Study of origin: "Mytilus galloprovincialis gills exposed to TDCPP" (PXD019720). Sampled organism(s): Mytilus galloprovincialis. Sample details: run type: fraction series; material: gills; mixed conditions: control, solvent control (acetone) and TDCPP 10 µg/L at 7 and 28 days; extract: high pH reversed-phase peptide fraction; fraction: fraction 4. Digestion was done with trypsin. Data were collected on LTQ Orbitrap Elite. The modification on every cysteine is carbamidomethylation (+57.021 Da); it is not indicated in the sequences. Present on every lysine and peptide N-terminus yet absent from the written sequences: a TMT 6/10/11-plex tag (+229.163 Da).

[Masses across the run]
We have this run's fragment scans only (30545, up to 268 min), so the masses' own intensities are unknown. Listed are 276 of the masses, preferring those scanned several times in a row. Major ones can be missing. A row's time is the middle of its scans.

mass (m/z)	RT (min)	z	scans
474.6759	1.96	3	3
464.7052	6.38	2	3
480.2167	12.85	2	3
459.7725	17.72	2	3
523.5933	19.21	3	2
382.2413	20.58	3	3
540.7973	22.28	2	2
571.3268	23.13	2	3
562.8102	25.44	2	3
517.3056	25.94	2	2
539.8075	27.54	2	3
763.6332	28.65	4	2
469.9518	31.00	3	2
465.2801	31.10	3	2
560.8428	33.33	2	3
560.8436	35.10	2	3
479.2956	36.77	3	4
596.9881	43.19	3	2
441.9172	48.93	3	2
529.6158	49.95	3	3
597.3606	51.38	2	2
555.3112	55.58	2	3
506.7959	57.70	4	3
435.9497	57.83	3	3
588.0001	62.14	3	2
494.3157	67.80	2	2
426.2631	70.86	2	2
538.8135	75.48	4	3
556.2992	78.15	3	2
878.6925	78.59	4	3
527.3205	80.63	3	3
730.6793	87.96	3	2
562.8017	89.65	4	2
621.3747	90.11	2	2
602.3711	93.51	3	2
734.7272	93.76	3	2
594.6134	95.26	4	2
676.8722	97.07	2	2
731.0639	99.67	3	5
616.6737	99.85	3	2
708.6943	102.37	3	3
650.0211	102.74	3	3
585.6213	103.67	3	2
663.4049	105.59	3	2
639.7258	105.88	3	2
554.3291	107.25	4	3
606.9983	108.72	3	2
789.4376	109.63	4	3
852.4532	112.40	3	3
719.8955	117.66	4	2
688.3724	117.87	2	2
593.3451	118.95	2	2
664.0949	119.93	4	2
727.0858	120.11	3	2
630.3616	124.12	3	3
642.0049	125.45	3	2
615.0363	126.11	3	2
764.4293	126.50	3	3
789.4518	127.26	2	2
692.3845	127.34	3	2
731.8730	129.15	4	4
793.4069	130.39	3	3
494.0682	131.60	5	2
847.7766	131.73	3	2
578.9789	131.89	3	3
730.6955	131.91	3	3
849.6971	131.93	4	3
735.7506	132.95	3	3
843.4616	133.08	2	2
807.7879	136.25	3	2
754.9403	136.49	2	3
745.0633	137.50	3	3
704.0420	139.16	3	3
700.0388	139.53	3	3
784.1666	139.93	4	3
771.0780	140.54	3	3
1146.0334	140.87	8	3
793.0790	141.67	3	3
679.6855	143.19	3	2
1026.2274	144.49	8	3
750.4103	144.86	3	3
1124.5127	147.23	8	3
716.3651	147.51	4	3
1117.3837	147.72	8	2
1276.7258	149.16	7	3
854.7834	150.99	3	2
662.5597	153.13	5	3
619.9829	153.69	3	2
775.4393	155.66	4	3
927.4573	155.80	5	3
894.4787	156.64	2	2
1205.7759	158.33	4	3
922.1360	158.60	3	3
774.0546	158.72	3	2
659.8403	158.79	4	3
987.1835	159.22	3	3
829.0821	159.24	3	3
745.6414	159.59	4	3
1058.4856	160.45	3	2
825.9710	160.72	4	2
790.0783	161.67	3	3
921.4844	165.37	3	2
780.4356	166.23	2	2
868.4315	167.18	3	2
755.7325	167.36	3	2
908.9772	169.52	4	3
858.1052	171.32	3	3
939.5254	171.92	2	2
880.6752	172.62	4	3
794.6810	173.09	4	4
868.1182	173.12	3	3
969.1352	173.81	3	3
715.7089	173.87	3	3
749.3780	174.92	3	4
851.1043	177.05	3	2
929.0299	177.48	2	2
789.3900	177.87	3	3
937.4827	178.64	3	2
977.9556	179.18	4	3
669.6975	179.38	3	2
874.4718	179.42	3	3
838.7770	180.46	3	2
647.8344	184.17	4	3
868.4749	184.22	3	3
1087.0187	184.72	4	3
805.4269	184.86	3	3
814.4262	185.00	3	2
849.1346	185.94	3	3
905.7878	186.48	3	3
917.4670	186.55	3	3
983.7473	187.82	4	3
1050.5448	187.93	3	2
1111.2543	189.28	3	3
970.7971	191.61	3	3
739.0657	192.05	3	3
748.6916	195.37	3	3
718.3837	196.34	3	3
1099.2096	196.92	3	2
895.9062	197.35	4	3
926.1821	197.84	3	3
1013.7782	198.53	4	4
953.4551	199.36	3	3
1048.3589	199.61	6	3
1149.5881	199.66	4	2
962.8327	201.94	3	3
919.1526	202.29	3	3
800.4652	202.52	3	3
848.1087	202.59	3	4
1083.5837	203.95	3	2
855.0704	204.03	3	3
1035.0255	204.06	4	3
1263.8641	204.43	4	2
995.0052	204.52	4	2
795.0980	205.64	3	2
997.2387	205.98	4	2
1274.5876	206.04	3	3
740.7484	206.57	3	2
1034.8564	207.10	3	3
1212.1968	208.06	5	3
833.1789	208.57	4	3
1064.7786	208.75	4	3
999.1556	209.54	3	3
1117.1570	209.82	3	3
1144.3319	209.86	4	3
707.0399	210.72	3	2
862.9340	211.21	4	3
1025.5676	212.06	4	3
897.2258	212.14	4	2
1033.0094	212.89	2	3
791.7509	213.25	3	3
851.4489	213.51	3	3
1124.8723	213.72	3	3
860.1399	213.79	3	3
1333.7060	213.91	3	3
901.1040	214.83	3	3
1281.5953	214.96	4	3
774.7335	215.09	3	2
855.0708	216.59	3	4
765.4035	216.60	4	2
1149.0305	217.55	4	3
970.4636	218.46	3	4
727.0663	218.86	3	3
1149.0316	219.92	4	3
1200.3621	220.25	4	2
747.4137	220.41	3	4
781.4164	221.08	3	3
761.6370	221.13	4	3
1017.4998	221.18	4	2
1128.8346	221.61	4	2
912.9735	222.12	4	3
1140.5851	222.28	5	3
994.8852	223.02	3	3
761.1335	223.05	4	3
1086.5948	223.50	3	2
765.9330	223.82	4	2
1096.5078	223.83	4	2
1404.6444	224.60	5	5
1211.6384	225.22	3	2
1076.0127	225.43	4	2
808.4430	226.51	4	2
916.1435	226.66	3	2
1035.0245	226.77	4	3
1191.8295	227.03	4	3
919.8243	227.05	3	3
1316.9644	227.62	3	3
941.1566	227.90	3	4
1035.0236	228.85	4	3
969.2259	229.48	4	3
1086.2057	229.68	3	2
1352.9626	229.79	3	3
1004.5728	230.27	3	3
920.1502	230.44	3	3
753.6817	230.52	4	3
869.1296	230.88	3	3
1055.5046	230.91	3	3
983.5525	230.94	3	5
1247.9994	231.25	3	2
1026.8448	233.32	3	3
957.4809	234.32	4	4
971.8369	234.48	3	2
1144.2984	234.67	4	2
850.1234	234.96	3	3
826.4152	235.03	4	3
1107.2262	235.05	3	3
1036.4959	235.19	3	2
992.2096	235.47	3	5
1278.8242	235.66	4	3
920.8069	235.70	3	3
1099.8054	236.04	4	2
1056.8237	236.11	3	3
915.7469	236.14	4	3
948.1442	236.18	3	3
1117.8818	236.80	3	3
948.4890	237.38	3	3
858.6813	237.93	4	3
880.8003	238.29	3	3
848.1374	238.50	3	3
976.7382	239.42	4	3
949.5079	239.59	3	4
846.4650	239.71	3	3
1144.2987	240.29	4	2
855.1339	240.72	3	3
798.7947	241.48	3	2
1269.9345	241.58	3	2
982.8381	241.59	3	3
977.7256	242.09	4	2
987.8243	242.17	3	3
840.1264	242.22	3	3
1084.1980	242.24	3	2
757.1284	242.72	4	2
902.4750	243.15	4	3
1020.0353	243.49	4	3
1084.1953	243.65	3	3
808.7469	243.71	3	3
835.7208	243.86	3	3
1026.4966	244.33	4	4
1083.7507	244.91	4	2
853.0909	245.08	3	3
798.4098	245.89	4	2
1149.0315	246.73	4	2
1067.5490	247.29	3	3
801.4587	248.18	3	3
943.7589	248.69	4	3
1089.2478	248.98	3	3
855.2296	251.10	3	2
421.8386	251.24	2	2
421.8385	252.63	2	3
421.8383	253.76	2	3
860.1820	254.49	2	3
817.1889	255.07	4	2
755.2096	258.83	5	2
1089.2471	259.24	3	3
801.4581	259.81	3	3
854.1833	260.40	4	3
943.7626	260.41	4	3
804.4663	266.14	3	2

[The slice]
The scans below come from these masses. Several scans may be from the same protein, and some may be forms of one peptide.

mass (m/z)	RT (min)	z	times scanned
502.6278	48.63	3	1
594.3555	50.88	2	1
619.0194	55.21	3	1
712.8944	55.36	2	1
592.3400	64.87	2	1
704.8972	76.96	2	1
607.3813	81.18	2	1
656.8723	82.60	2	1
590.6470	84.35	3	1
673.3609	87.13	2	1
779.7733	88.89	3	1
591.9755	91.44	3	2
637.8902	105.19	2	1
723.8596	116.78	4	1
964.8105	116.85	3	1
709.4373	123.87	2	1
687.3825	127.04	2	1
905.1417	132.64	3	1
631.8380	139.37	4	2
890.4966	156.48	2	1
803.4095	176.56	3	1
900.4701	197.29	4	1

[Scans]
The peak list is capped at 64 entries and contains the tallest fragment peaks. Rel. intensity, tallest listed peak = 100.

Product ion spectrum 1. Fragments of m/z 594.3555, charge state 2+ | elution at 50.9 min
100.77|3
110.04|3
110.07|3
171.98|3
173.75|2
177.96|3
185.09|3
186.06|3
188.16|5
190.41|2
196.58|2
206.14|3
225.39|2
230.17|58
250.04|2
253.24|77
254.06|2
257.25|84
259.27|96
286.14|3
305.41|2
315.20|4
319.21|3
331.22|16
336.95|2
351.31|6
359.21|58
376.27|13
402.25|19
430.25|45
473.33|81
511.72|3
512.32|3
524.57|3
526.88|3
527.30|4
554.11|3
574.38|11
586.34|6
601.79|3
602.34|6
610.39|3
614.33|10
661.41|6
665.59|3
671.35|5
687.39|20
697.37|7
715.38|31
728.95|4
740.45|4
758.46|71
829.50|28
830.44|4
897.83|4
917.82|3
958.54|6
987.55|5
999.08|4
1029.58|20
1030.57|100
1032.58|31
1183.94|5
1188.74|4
Interpreted peaks: y1 +K at 376.27, y2 +P at 473.33, y3 +T at 574.38, y4 +S at 661.41, y5 +P at 758.46, y6 +A at 829.50, b1 +E at 359.21, b2 +A at 430.25, b3 +P at 527.30, b4 +S at 614.33, b5 +T at 715.38, y5-H2O at 740.45, b5-H2O at 697.37, a1 at 331.22, a2 at 402.25, a4 at 586.34, a5 at 687.39, int(PST) at 286.14, cleaved tag at 230.17
Possible identities:
- EAPSTPK 99%

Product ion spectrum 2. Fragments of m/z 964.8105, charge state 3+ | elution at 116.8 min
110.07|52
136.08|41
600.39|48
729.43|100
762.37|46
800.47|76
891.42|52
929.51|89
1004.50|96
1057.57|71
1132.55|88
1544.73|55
Interpreted peaks: y7 at 762.37, y8 +E at 891.42, y9 +L at 1004.50, y10 +Q at 1132.55, y14 at 1544.73, b4 at 600.39, b5 +E at 729.43, b6 +A at 800.47, b7 +E at 929.51, b8 +Q at 1057.57, imm(H) at 110.07, imm(Y) at 136.08
Possible identities:
- ALSVEAEQYQTSSHQLESEGSNLR 90%

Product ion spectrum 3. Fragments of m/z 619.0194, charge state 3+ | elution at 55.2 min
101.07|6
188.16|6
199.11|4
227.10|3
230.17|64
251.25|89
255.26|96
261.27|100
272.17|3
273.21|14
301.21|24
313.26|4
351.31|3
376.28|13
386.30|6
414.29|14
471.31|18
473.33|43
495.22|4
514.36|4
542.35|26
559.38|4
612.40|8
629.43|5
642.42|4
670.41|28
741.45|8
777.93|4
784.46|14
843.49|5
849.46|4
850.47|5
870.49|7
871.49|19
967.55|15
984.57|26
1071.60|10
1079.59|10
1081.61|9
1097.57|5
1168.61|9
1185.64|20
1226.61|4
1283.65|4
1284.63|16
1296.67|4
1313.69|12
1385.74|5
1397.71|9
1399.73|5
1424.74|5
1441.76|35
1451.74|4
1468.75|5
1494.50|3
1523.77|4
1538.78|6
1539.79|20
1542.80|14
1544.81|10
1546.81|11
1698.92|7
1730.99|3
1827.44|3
Interpreted peaks: y1 +K at 376.28, y2 +P at 473.33, y3 +R at 629.43, y6 +PEE at 984.57, y7 +S at 1071.60, y8 +N at 1185.64, y9 +Q at 1313.69, y11 +GA at 1441.76, y12++ +I at 777.93, b1 +A at 301.21, b2 +I at 414.29, b3 +G at 471.31, b4 +A at 542.35, b5 +Q at 670.41, b6 +N at 784.46, b7 +S at 871.49, b9 +PE at 1097.57, b10 +E at 1226.61, y3-NH3 at 612.40, y4-NH3 at 741.45, y5-NH3 at 870.49, y6-NH3 at 967.55, y8-NH3 at 1168.61, y9-NH3 at 1296.67, y11-NH3 at 1424.74, a1 at 273.21, a2 at 386.30, a4 at 514.36, a5 at 642.42, a7 at 843.49, int(PE-CO) at 199.11, int(PE) at 227.10, imm(Q) at 101.07, cleaved tag at 230.17
Possible identities:
- AIGAQNSPEERPK 99%

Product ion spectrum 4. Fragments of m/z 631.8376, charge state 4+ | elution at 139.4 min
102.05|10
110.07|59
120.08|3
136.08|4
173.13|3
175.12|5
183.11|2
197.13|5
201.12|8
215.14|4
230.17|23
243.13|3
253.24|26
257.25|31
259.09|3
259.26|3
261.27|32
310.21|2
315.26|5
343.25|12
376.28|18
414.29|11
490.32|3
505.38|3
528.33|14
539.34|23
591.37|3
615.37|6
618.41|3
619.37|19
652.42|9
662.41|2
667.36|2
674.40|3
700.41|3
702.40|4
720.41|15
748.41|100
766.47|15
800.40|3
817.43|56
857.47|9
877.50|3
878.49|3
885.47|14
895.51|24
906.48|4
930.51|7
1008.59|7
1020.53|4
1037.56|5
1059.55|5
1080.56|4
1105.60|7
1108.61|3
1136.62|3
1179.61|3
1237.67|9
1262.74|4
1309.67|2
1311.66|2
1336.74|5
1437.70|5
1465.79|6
Interpreted peaks: y1 +R at 175.12, y6 at 1037.56, y7 +V at 1136.62, y8 +T at 1237.67, y9 +V at 1336.74, y10 +E at 1465.79, b1 +L at 343.25, b2 +A at 414.29, b3 +N at 528.33, b4 +S at 615.37, b5 +S at 702.40, b6 +D at 817.43, b7 +L at 930.51, b8 +E at 1059.55, y3-NH3 at 662.41, y6-NH3 at 1020.53, b6-NH3 at 800.40, a1 at 315.26, a5 at 674.40, imm(E) at 102.05, imm(F) at 120.08, cleaved tag at 230.17
Possible identities:
- LANSSDLEEVTVDENKFR 99%

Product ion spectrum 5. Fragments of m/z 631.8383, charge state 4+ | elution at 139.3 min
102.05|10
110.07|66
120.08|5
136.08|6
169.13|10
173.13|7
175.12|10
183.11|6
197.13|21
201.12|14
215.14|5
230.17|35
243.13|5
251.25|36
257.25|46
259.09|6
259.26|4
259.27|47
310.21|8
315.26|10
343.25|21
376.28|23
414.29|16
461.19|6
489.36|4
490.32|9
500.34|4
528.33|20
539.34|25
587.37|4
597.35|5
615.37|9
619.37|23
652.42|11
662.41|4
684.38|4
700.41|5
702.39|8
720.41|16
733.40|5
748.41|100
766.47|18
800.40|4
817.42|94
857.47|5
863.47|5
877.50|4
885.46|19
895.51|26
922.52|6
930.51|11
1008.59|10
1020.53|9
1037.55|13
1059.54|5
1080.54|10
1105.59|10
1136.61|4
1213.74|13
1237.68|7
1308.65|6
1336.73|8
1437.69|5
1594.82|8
The same precursor as scan 4 and at about the same time. Shared peaks include scan 4's b6, b7, b8, y1, y6, y7, y8 and y9.
Interpreted peaks: y1 +R at 175.12, y5 at 922.52, y6 +D at 1037.55, y7 +V at 1136.61, y8 +T at 1237.68, y9 +V at 1336.73, y10++ +E at 733.40, y11 +E at 1594.82, b1 +L at 343.25, b2 +A at 414.29, b3 +N at 528.33, b4 +S at 615.37, b5 +S at 702.39, b6 +D at 817.42, b7 +L at 930.51, b8 +E at 1059.54, y3-NH3 at 662.41, y6-NH3 at 1020.53, b4-H2O at 597.35, b5-H2O at 684.38, b6-NH3 at 800.40, a1 at 315.26, a3 at 500.34, a4 at 587.37, imm(E) at 102.05, imm(F) at 120.08, cleaved tag at 230.17
Possible identities:
- LANSSDLEEVTVDENKFR 99%

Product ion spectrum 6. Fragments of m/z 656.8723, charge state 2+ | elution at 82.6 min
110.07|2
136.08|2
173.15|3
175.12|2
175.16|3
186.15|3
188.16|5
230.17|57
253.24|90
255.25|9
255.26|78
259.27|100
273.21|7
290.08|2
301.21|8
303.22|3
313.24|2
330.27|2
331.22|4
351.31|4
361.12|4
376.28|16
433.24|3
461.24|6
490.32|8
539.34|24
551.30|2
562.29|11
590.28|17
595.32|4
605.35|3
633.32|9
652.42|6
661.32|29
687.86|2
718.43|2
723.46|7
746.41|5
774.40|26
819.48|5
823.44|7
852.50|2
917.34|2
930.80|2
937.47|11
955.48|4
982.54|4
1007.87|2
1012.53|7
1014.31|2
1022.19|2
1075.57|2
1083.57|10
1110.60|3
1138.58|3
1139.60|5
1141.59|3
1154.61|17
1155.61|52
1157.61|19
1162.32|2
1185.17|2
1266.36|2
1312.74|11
Interpreted peaks: y1 +K at 376.28, y2 +Y at 539.34, y3 +I at 652.42, y4 +A at 723.46, y5 +E at 852.50, y6 +C at 1012.53, b1 +A at 301.21, b2 +C at 461.24, b3 +E at 590.28, b4 +A at 661.32, b5 +I at 774.40, b6 +Y at 937.47, a1 at 273.21, a2 at 433.24, a3 at 562.29, a4 at 633.32, a5 at 746.41, prec at 1312.74, int(CEA) at 361.12, imm(Y) at 136.08, cleaved tag at 230.17
Possible identities:
- ACEAIYK 99%

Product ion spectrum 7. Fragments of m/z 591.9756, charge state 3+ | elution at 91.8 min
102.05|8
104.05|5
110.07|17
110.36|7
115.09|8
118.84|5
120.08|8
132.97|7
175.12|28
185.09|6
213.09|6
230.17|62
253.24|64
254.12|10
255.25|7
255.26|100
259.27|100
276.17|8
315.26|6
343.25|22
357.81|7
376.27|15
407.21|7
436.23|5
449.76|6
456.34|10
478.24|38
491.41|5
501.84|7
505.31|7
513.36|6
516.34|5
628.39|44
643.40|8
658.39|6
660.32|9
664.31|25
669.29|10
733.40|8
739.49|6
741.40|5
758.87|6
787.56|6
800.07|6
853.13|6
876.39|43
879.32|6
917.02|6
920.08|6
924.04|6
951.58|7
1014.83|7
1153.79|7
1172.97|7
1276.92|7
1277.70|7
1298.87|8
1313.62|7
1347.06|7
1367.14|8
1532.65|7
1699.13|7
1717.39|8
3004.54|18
Interpreted peaks: y1 +R at 175.12, y2 +T at 276.17, y3 +M at 407.21, y4 +A at 478.24, y6 +AD at 664.31, y8 +PD at 876.39, b1 +L at 343.25, b2 +L at 456.34, b3 +G at 513.36, b4 +D at 628.39, a1 at 315.26, imm(M) at 104.05, cleaved tag at 230.17
Possible identities:
- LLGDNRPDADAMTR 99%

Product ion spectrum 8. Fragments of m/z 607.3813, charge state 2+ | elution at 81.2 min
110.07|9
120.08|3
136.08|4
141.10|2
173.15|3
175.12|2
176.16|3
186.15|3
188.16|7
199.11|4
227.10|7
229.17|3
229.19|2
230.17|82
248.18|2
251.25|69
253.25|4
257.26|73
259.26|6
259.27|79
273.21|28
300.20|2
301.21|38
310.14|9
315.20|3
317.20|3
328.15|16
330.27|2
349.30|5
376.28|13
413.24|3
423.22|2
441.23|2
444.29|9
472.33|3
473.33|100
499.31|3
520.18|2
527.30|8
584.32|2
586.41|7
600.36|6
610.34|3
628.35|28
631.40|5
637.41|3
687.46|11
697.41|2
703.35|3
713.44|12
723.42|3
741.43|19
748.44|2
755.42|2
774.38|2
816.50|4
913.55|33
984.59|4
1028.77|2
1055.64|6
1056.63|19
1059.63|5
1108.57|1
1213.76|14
Interpreted peaks: y1 +K at 376.28, y2 +P at 473.33, y3 +I at 586.41, y4 +T at 687.46, y5 +E at 816.50, y6 +P at 913.55, b1 +A at 301.21, b3 +PE at 527.30, b4 +T at 628.35, b5 +I at 741.43, b4-H2O at 610.34, b5-H2O at 723.42, a1 at 273.21, a3 at 499.31, a4 at 600.36, a5 at 713.44, prec at 1213.76, int(PET-H2O) at 310.14, int(PET) at 328.15, int(PETI) at 441.23, cleaved tag at 230.17
Possible identities:
- APETIPK 99%

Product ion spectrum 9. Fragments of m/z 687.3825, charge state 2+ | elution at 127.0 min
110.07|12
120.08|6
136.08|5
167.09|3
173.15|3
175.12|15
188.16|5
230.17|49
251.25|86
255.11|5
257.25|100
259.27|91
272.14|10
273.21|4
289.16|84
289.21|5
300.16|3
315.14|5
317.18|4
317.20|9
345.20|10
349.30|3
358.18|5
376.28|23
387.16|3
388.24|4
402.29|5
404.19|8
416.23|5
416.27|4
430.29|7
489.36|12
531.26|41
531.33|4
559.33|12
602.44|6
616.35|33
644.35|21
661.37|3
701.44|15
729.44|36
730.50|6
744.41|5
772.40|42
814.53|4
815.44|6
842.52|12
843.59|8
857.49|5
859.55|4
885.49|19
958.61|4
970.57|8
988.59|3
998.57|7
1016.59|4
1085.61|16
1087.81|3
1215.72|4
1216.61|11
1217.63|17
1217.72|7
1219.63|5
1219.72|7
Interpreted peaks: y1 +R at 175.12, y2 +N at 289.16, y3 +N[Deamidated] at 404.19, y7 at 815.44, b1 +S at 317.20, b2 +L at 430.29, b3 +E at 559.33, b4 +G at 616.35, b5 +L at 729.44, b6 +L at 842.52, b7 +Q at 970.57, b8 +N[Deamidated] at 1085.61, y2-NH3 at 272.14, y3-NH3 at 387.16, a1 at 289.21, a2 at 402.29, a3 at 531.33, a5 at 701.44, a6 at 814.53, int(LEG) at 300.16, cleaved tag at 230.17
Possible identities:
- SLEGLLQN[Deamidated]NR 99%

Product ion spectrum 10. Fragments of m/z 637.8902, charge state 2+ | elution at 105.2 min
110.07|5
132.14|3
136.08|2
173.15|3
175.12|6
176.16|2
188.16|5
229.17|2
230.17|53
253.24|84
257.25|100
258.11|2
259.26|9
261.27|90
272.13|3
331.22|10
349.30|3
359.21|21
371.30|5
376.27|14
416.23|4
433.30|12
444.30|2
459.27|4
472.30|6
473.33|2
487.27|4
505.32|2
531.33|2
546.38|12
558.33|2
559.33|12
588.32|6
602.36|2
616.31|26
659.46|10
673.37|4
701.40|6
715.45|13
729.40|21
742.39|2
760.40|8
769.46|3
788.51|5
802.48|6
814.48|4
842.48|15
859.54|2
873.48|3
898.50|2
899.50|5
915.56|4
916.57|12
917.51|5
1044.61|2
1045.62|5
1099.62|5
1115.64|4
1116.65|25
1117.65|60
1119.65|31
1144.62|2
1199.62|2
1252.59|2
Interpreted peaks: y1 +K at 376.27, y2 +G at 433.30, y3 +L at 546.38, y4 +L at 659.46, y5 +E at 788.51, y6 +A at 859.54, y7 +G at 916.57, b1 +E at 359.21, b2 +G at 416.23, b3 +A at 487.27, b4 +E at 616.31, b5 +L at 729.40, b6 +L at 842.48, b7 +G at 899.50, a1 at 331.22, a3 at 459.27, a4 at 588.32, a5 at 701.40, a6 at 814.48, int(GAE) at 258.11, cleaved tag at 230.17
Possible identities:
- EGAELLGK 99%

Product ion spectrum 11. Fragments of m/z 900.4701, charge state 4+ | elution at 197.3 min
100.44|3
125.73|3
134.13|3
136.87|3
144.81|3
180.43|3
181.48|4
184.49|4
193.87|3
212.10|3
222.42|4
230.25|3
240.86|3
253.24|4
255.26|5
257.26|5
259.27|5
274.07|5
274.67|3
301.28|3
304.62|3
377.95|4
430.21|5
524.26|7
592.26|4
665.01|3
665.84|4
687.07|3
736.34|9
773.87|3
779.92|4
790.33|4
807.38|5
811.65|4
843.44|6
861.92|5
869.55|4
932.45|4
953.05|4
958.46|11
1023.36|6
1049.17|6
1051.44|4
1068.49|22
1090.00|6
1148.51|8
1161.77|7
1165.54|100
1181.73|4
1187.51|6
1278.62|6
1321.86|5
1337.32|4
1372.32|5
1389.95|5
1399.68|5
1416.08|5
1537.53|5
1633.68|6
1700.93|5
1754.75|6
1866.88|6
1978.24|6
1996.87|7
Interpreted peaks: y3 +YWR at 524.26, y5 +PD at 736.34, y6 +A at 807.38, y9 +GGF at 1068.49, y10 +P at 1165.54, y11 +I at 1278.62, b6 at 843.44, b7 +D at 958.46, y10-NH3 at 1148.51, int(PGG) at 212.10, int(PGGFA) at 430.21
Possible identities:
- AEQGIDDVKHEDLDALIIPGGFAPDYWR 90%

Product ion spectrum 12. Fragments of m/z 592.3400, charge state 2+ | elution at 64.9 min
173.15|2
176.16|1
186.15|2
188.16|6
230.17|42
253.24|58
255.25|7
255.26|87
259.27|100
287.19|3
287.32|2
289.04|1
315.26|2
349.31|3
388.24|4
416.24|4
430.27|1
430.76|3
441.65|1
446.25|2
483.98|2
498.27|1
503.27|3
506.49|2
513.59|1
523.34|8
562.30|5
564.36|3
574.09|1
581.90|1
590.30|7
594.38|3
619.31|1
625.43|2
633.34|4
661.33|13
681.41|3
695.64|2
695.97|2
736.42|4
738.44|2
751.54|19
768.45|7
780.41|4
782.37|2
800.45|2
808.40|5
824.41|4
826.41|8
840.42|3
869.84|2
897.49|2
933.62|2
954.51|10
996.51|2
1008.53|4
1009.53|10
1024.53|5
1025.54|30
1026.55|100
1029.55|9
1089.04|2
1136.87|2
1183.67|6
Interpreted peaks: y2 +FK at 523.34, y3 +A at 594.38, y4 +S at 681.41, y5 +S at 768.45, y6 +E at 897.49, b1 +G at 287.19, b2 +E at 416.24, b3 +S at 503.27, b4 +S at 590.30, b5 +A at 661.33, b6 +F at 808.40, a2 at 388.24, a4 at 562.30, a5 at 633.34, a6 at 780.41, prec at 1183.67, cleaved tag at 230.17
Possible identities:
- GESSAFK 90%

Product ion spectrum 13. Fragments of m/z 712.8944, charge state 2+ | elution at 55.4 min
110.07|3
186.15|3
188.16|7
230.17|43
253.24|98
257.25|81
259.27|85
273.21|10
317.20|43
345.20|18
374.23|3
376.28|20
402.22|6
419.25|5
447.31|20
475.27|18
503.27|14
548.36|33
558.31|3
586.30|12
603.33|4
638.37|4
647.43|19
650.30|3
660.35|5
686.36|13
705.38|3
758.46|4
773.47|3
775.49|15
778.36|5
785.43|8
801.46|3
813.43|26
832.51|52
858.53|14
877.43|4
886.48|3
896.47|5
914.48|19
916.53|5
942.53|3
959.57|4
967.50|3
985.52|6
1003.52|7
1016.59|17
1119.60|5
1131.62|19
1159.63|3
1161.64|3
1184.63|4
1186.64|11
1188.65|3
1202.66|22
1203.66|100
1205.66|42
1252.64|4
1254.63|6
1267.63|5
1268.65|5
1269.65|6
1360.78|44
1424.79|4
Interpreted peaks: y1 +K at 376.28, y2 +A at 447.31, y3 +T at 548.36, y4 +V at 647.43, y5 +Q at 775.49, b1 +D at 345.20, b2 +G at 402.22, b3 +T at 503.27, b4 +M[Oxidation] at 650.30, b5 +Q at 778.36, b6 +V at 877.43, y5-NH3 at 758.46, y6-CH4SO at 858.53, y7-CH4SO at 959.57, y8-CH4SO at 1016.59, b4-CH4SO at 586.30, b6-CH4SO at 813.43, b7-CH4SO at 914.48, b8-CH4SO at 985.52, a1 at 317.20, a2 at 374.23, a3 at 475.27, prec at 1424.79, cleaved tag at 230.17
Possible identities:
- DGTM[Oxidation]QVTAK 99%

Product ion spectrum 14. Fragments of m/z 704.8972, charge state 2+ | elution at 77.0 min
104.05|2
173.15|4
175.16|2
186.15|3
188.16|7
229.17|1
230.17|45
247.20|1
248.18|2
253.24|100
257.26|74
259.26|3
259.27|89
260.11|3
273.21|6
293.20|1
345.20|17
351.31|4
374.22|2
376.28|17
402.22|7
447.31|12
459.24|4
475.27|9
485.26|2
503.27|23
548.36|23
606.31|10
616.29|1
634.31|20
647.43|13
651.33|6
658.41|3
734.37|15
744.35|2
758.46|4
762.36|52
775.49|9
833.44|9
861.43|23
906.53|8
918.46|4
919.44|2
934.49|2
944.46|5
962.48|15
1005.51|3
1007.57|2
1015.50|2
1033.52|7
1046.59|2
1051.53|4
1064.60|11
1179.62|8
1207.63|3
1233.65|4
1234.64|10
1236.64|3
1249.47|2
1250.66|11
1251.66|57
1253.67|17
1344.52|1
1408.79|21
Compared with scan 13, this peptide measures about 15.99 Da lighter. The peaks in common include that scan's b1, b2, b3, y1, y2, y3, y4 and y5. Moved by the same mass: that scan's b4 to 634.31, b5 to 762.36, b6 to 861.43.
Interpreted peaks: y1 +K at 376.28, y2 +A at 447.31, y3 +T at 548.36, y4 +V at 647.43, y5 +Q at 775.49, y6 +M at 906.53, y7 +T at 1007.57, y8 +G at 1064.60, b1 +D at 345.20, b2 +G at 402.22, b3 +T at 503.27, b4 +M at 634.31, b5 +Q at 762.36, b6 +V at 861.43, b7 +T at 962.48, b8 +A at 1033.52, y5-NH3 at 758.46, y8-H2O at 1046.59, b3-H2O at 485.26, b4-H2O at 616.29, b5-H2O at 744.35, b7-H2O at 944.46, b8-H2O at 1015.50, a2 at 374.22, a3 at 475.27, a4 at 606.31, a5 at 734.37, a6 at 833.44, a7 at 934.49, prec at 1408.79, imm(M) at 104.05, cleaved tag at 230.17
Possible identities:
- DGTMQVTAK 99%

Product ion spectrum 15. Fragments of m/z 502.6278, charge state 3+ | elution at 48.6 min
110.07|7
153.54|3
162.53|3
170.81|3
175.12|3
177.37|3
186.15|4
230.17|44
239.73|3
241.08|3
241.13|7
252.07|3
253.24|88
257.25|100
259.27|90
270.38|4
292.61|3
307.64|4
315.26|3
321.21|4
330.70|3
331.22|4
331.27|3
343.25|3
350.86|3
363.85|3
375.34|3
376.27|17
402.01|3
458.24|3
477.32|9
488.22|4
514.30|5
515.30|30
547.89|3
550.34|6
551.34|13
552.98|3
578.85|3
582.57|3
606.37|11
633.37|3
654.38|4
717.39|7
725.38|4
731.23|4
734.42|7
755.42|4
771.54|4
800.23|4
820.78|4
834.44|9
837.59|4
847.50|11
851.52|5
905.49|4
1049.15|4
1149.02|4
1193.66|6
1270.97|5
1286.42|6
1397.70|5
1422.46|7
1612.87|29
Interpreted peaks: y1 +K at 376.27, y2 +T at 477.32, y3 +E at 606.37, y4 +Q at 734.42, b1 +L at 343.25, b3 +GD at 515.30, y4-NH3 at 717.39, b5-NH3 at 755.42, a1 at 315.26, cleaved tag at 230.17
Possible identities:
- LGDTRQETK 90%

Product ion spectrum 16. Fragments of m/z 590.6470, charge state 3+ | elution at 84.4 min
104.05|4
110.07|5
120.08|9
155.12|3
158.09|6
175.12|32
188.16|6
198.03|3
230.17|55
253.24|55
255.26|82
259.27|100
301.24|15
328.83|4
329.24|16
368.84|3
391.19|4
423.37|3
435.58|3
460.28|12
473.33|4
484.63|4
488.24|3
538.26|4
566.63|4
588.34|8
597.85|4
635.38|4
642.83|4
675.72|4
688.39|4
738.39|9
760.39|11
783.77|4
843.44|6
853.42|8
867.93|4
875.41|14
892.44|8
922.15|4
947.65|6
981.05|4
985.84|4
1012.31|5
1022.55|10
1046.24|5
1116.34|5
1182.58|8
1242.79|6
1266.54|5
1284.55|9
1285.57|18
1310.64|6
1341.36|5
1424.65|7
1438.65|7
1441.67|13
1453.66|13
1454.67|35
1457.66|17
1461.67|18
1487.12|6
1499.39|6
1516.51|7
Interpreted peaks: y1 +R at 175.12, y3 +SE at 391.19, y4 +F at 538.26, y8 at 1182.58, y9 +Q at 1310.64, y10 +M at 1441.67, b1 +V at 329.24, b2 +M at 460.28, b3 +Q at 588.34, b5 +GD at 760.39, b6 +D at 875.41, y1-NH3 at 158.09, y10-NH3 at 1424.65, a1 at 301.24, imm(M) at 104.05, imm(F) at 120.08, cleaved tag at 230.17
Possible identities:
- VMQGDDKFSER 99%

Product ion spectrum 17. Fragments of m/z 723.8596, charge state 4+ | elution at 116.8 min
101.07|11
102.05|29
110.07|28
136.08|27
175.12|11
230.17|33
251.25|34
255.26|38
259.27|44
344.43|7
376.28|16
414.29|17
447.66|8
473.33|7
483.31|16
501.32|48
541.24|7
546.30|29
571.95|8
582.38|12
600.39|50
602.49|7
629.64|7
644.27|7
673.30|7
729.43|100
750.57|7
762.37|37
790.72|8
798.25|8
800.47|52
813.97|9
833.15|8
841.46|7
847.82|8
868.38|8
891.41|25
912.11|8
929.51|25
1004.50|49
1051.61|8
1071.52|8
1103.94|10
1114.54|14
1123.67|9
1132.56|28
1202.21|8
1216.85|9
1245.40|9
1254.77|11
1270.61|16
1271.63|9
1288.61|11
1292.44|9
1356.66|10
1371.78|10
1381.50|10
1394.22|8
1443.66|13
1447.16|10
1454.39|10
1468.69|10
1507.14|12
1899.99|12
Same neutral mass as scan 2, at another charge and at about the same time. Shared peaks include scan 2's b4, b5, b6, b7, y7, y8, y9 and y10.
Interpreted peaks: y1 +R at 175.12, y5 at 546.30, y7 +SE at 762.37, y8 +E at 891.41, y9 +L at 1004.50, y10 +Q at 1132.56, y12 +SH at 1356.66, y13 +S at 1443.66, b2 +AL at 414.29, b3 +S at 501.32, b4 +V at 600.39, b5 +E at 729.43, b6 +A at 800.47, b7 +E at 929.51, y10-H2O at 1114.54, b3-H2O at 483.31, b4-H2O at 582.38, a3 at 473.33, imm(Q) at 101.07, imm(E) at 102.05, imm(H) at 110.07, imm(Y) at 136.08, cleaved tag at 230.17
Possible identities:
- ALSVEAEQYQTSSHQLESEGSNLR 99%

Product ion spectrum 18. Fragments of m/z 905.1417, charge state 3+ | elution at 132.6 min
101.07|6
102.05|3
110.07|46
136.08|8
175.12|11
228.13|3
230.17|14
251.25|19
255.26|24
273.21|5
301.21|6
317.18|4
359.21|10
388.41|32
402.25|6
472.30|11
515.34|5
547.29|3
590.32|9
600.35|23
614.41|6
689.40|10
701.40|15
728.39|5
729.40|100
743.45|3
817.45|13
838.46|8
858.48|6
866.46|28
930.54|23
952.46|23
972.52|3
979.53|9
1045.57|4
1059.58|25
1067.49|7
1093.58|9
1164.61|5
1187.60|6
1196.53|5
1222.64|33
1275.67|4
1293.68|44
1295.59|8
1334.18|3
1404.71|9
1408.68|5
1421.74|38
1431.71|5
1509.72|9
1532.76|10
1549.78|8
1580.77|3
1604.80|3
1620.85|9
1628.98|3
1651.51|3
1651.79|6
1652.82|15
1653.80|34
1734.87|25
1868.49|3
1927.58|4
Interpreted peaks: y1 +R at 175.12, y5 at 590.32, y6 +V at 689.40, y7 +Q at 817.45, y8 +L at 930.54, y9 +E at 1059.58, y10 +Y at 1222.64, y11 +A at 1293.68, y12 +Q at 1421.74, y13 +Q at 1549.78, y14 +A at 1620.85, y15 +N at 1734.87, b1 +E at 359.21, b2 +I at 472.30, b3 +Q at 600.35, b4 +E at 729.40, b5 +H at 866.46, b6 +L at 979.53, b7 +N at 1093.58, b7++ at 547.29, b8 +A at 1164.61, y12-NH3 at 1404.71, y13-NH3 at 1532.76, a4 at 701.40, a5 at 838.46, int(LN) at 228.13, imm(Q) at 101.07, imm(E) at 102.05, imm(H) at 110.07, imm(Y) at 136.08, cleaved tag at 230.17
Possible identities:
- EIQEHLNAQQAYELQVSNLTR 99%

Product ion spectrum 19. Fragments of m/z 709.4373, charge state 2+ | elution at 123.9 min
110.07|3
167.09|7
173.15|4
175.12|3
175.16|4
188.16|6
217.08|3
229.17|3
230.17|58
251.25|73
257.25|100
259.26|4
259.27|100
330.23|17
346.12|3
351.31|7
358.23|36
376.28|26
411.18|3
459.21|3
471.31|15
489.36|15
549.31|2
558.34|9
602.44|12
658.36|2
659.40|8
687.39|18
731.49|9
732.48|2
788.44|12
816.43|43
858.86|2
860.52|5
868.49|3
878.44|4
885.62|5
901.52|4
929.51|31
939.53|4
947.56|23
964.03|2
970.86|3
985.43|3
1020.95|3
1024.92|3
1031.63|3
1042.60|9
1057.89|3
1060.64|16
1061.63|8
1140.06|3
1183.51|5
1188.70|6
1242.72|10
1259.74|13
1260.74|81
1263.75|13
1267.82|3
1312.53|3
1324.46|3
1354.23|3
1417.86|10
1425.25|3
Interpreted peaks: y1 +K at 376.28, y2 +L at 489.36, y3 +L at 602.44, y4 +E at 731.49, y5 +E at 860.52, y6 +S at 947.56, y7 +L at 1060.64, b1 +Q at 358.23, b2 +L at 471.31, b3 +S at 558.34, b4 +E at 687.39, b5 +E at 816.43, b6 +L at 929.51, b7 +L at 1042.60, a1 at 330.23, a5 at 788.44, a6 at 901.52, prec at 1417.86, int(SEE) at 346.12, int(LSEE) at 459.21, cleaved tag at 230.17
Possible identities:
- QLSEELLK 99%

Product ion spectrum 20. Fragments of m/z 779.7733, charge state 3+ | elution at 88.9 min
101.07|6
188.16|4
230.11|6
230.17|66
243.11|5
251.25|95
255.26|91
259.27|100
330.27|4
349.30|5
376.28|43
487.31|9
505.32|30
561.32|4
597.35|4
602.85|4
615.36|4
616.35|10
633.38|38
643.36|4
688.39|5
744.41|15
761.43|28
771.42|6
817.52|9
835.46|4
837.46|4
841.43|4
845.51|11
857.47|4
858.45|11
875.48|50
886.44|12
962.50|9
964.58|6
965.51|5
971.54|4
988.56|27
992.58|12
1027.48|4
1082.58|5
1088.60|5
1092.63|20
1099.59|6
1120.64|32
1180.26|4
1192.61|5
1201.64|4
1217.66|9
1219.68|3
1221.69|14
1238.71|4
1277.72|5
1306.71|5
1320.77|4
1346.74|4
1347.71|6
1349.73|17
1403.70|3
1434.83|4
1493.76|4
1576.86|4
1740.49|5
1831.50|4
Interpreted peaks: y1 +K at 376.28, y2 +E at 505.32, y3 +Q at 633.38, y4 +Q at 761.43, y5 +N at 875.48, y6 +L at 988.56, y8 +TQ at 1217.66, b3 +EKE at 845.51, b4 +F at 992.58, b5 +Q at 1120.64, b6 +T at 1221.69, b7 +Q at 1349.73, b9 +LN at 1576.86, y2-H2O at 487.31, y3-H2O at 615.36, y3-NH3 at 616.35, y4-NH3 at 744.41, y5-H2O at 857.47, y5-NH3 at 858.45, y6-NH3 at 971.54, y7-NH3 at 1099.59, a3 at 817.52, a4 at 964.58, int(QT) at 230.11, int(NQ) at 243.11, imm(Q) at 101.07, cleaved tag at 230.17
Possible identities:
- EKEFQTQLNQQEK 99%

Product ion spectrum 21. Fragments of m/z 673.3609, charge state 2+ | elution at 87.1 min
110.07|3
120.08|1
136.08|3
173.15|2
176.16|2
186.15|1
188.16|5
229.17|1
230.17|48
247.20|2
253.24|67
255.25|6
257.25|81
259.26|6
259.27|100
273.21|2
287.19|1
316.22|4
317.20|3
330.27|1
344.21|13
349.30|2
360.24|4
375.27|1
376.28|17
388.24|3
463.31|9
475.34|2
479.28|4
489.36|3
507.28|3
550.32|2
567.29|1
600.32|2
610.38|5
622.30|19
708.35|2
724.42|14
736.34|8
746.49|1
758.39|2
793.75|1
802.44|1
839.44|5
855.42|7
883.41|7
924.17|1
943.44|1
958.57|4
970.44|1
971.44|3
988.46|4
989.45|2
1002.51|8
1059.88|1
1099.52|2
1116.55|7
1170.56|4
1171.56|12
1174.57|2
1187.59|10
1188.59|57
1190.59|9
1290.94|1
Interpreted peaks: y1 +K at 376.28, y2 +S at 463.31, y3 +F at 610.38, y4 +N at 724.42, y5 +D at 839.44, y6 +Y at 1002.51, b1 +N at 344.21, b2 +Y at 507.28, b3 +D at 622.30, b4 +N at 736.34, b5 +F at 883.41, b6 +S at 970.44, a1 at 316.22, a2 at 479.28, a4 at 708.35, a5 at 855.42, imm(F) at 120.08, imm(Y) at 136.08, cleaved tag at 230.17
Possible identities:
- NYDNFSK 99%

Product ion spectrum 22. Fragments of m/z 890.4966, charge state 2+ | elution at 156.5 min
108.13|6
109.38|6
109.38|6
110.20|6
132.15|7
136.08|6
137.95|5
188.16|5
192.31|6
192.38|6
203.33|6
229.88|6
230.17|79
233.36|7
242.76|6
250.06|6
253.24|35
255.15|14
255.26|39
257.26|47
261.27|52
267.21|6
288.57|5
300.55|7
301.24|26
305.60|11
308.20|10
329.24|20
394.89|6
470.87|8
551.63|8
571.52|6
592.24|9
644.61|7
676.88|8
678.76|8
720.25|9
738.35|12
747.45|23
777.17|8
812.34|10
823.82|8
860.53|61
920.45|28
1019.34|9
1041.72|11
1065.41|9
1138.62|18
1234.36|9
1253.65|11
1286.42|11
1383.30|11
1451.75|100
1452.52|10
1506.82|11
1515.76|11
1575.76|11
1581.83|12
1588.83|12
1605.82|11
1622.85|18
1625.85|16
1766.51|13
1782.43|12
Interpreted peaks: y7 at 747.45, y8 +L at 860.53, y10 +YD at 1138.62, y11 +D at 1253.65, y13 +PT at 1451.75, b1 +V at 329.24, b6 at 920.45, y2-NH3 at 255.15, a1 at 301.24, int(LPP) at 308.20, imm(Y) at 136.08, cleaved tag at 230.17
Possible identities:
- VPTDYDLPPLPAPR 90%

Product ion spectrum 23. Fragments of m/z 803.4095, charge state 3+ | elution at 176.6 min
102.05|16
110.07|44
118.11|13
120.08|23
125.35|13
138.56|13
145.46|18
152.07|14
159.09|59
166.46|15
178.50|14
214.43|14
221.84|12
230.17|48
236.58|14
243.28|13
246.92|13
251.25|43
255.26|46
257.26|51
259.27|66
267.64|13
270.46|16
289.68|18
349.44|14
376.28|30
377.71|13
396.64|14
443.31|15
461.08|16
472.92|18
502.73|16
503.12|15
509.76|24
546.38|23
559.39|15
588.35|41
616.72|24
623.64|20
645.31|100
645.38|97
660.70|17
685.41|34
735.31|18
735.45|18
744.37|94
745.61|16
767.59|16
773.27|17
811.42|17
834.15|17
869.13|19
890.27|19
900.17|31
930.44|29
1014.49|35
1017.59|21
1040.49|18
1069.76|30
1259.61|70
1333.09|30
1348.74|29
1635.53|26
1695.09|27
Interpreted peaks: y1 +K at 376.28, y3 +PD at 588.35, y4 +G at 645.38, b4 at 645.31, b5 +V at 744.37, b6 +W at 930.44, b9 +TLD at 1259.61, b7-NH3 at 1014.49, imm(F) at 120.08, imm(W) at 159.09, cleaved tag at 230.17
Possible identities:
- QDGDVWTLDFGSNVGPDK 90%

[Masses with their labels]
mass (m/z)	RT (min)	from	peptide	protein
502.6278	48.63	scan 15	LGDTRQETK	Uncharacterized protein (A0A8B6C5U0)
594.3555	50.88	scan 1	EAPSTPK	Uncharacterized protein (A0A8B6C5U0)
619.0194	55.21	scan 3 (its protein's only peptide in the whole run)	AIGAQNSPEERPK	non-specific serine/threonine protein kinase (A0A8B6GG98) (rests on one peptide)
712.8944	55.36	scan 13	DGTM[Oxidation]QVTAK	Uncharacterized protein (A0A8B6C5U0)
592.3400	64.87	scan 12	GESSAFK	Uncharacterized protein (A0A8B6BK61)
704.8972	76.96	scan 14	DGTMQVTAK	Uncharacterized protein (A0A8B6C5U0)
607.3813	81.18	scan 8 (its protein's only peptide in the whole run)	APETIPK	DUF268 domain-containing protein (A0A8B6CV75) (rests on one peptide)
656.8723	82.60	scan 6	ACEAIYK	Uncharacterized protein (A0A8B6DVR6)
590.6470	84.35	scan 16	VMQGDDKFSER	Uncharacterized protein (A0A8B6BK61)
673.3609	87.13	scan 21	NYDNFSK	Uncharacterized protein (A0A8B6BK61)
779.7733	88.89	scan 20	EKEFQTQLNQQEK	Fused (A0A8B6E5F5)
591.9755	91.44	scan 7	LLGDNRPDADAMTR	Uncharacterized protein (A0A8B6C5U0)
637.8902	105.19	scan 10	EGAELLGK	a variant or close relative of Uncharacterized protein (A0A8B6C5U0)
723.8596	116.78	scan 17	ALSVEAEQYQTSSHQLESEGSNLR	Fused (A0A8B6E5F5)
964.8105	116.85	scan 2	ALSVEAEQYQTSSHQLESEGSNLR	Fused (A0A8B6E5F5)
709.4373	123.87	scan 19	QLSEELLK	Caspase 3/7-2 (F2XEX0)
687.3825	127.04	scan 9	SLEGLLQN[Deamidated]NR	Fused (A0A8B6E5F5)
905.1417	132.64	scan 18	EIQEHLNAQQAYELQVSNLTR	Fused (A0A8B6E5F5)
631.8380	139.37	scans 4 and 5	LANSSDLEEVTVDENKFR	Transaldolase (A0A8B6FQW6)
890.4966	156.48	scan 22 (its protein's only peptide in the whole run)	VPTDYDLPPLPAPR	E3 ubiquitin-protein ligase CBL (A0A8B6DER6) (rests on one peptide)
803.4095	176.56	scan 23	QDGDVWTLDFGSNVGPDK	Uncharacterized protein (A0A8B6BK61)
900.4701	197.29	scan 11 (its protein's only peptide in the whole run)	AEQGIDDVKHEDLDALIIPGGFAPDYWR	DJ-1/PfpI domain-containing protein (A0A8B6CCD3) (rests on one peptide)

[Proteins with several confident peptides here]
- Scans 1, 7, 10, 13, 14 and 15: 5 peptides of Uncharacterized protein (MGAL_10B086790, A0A8B6C5U0) or of its close relatives.
- Scans 2, 9, 17, 18 and 20: 4 peptides of Fused (MGAL_10B022898, A0A8B6E5F5). These scans cover residues 948-971, 994-1014 and 1095-1117 of its 1267 residues.
- Scans 12, 16, 21 and 23: 4 peptides of Uncharacterized protein (MGAL_10B067292, A0A8B6BK61). These scans cover residues 10-23, 46-63 and 114-124 of its 141 residues.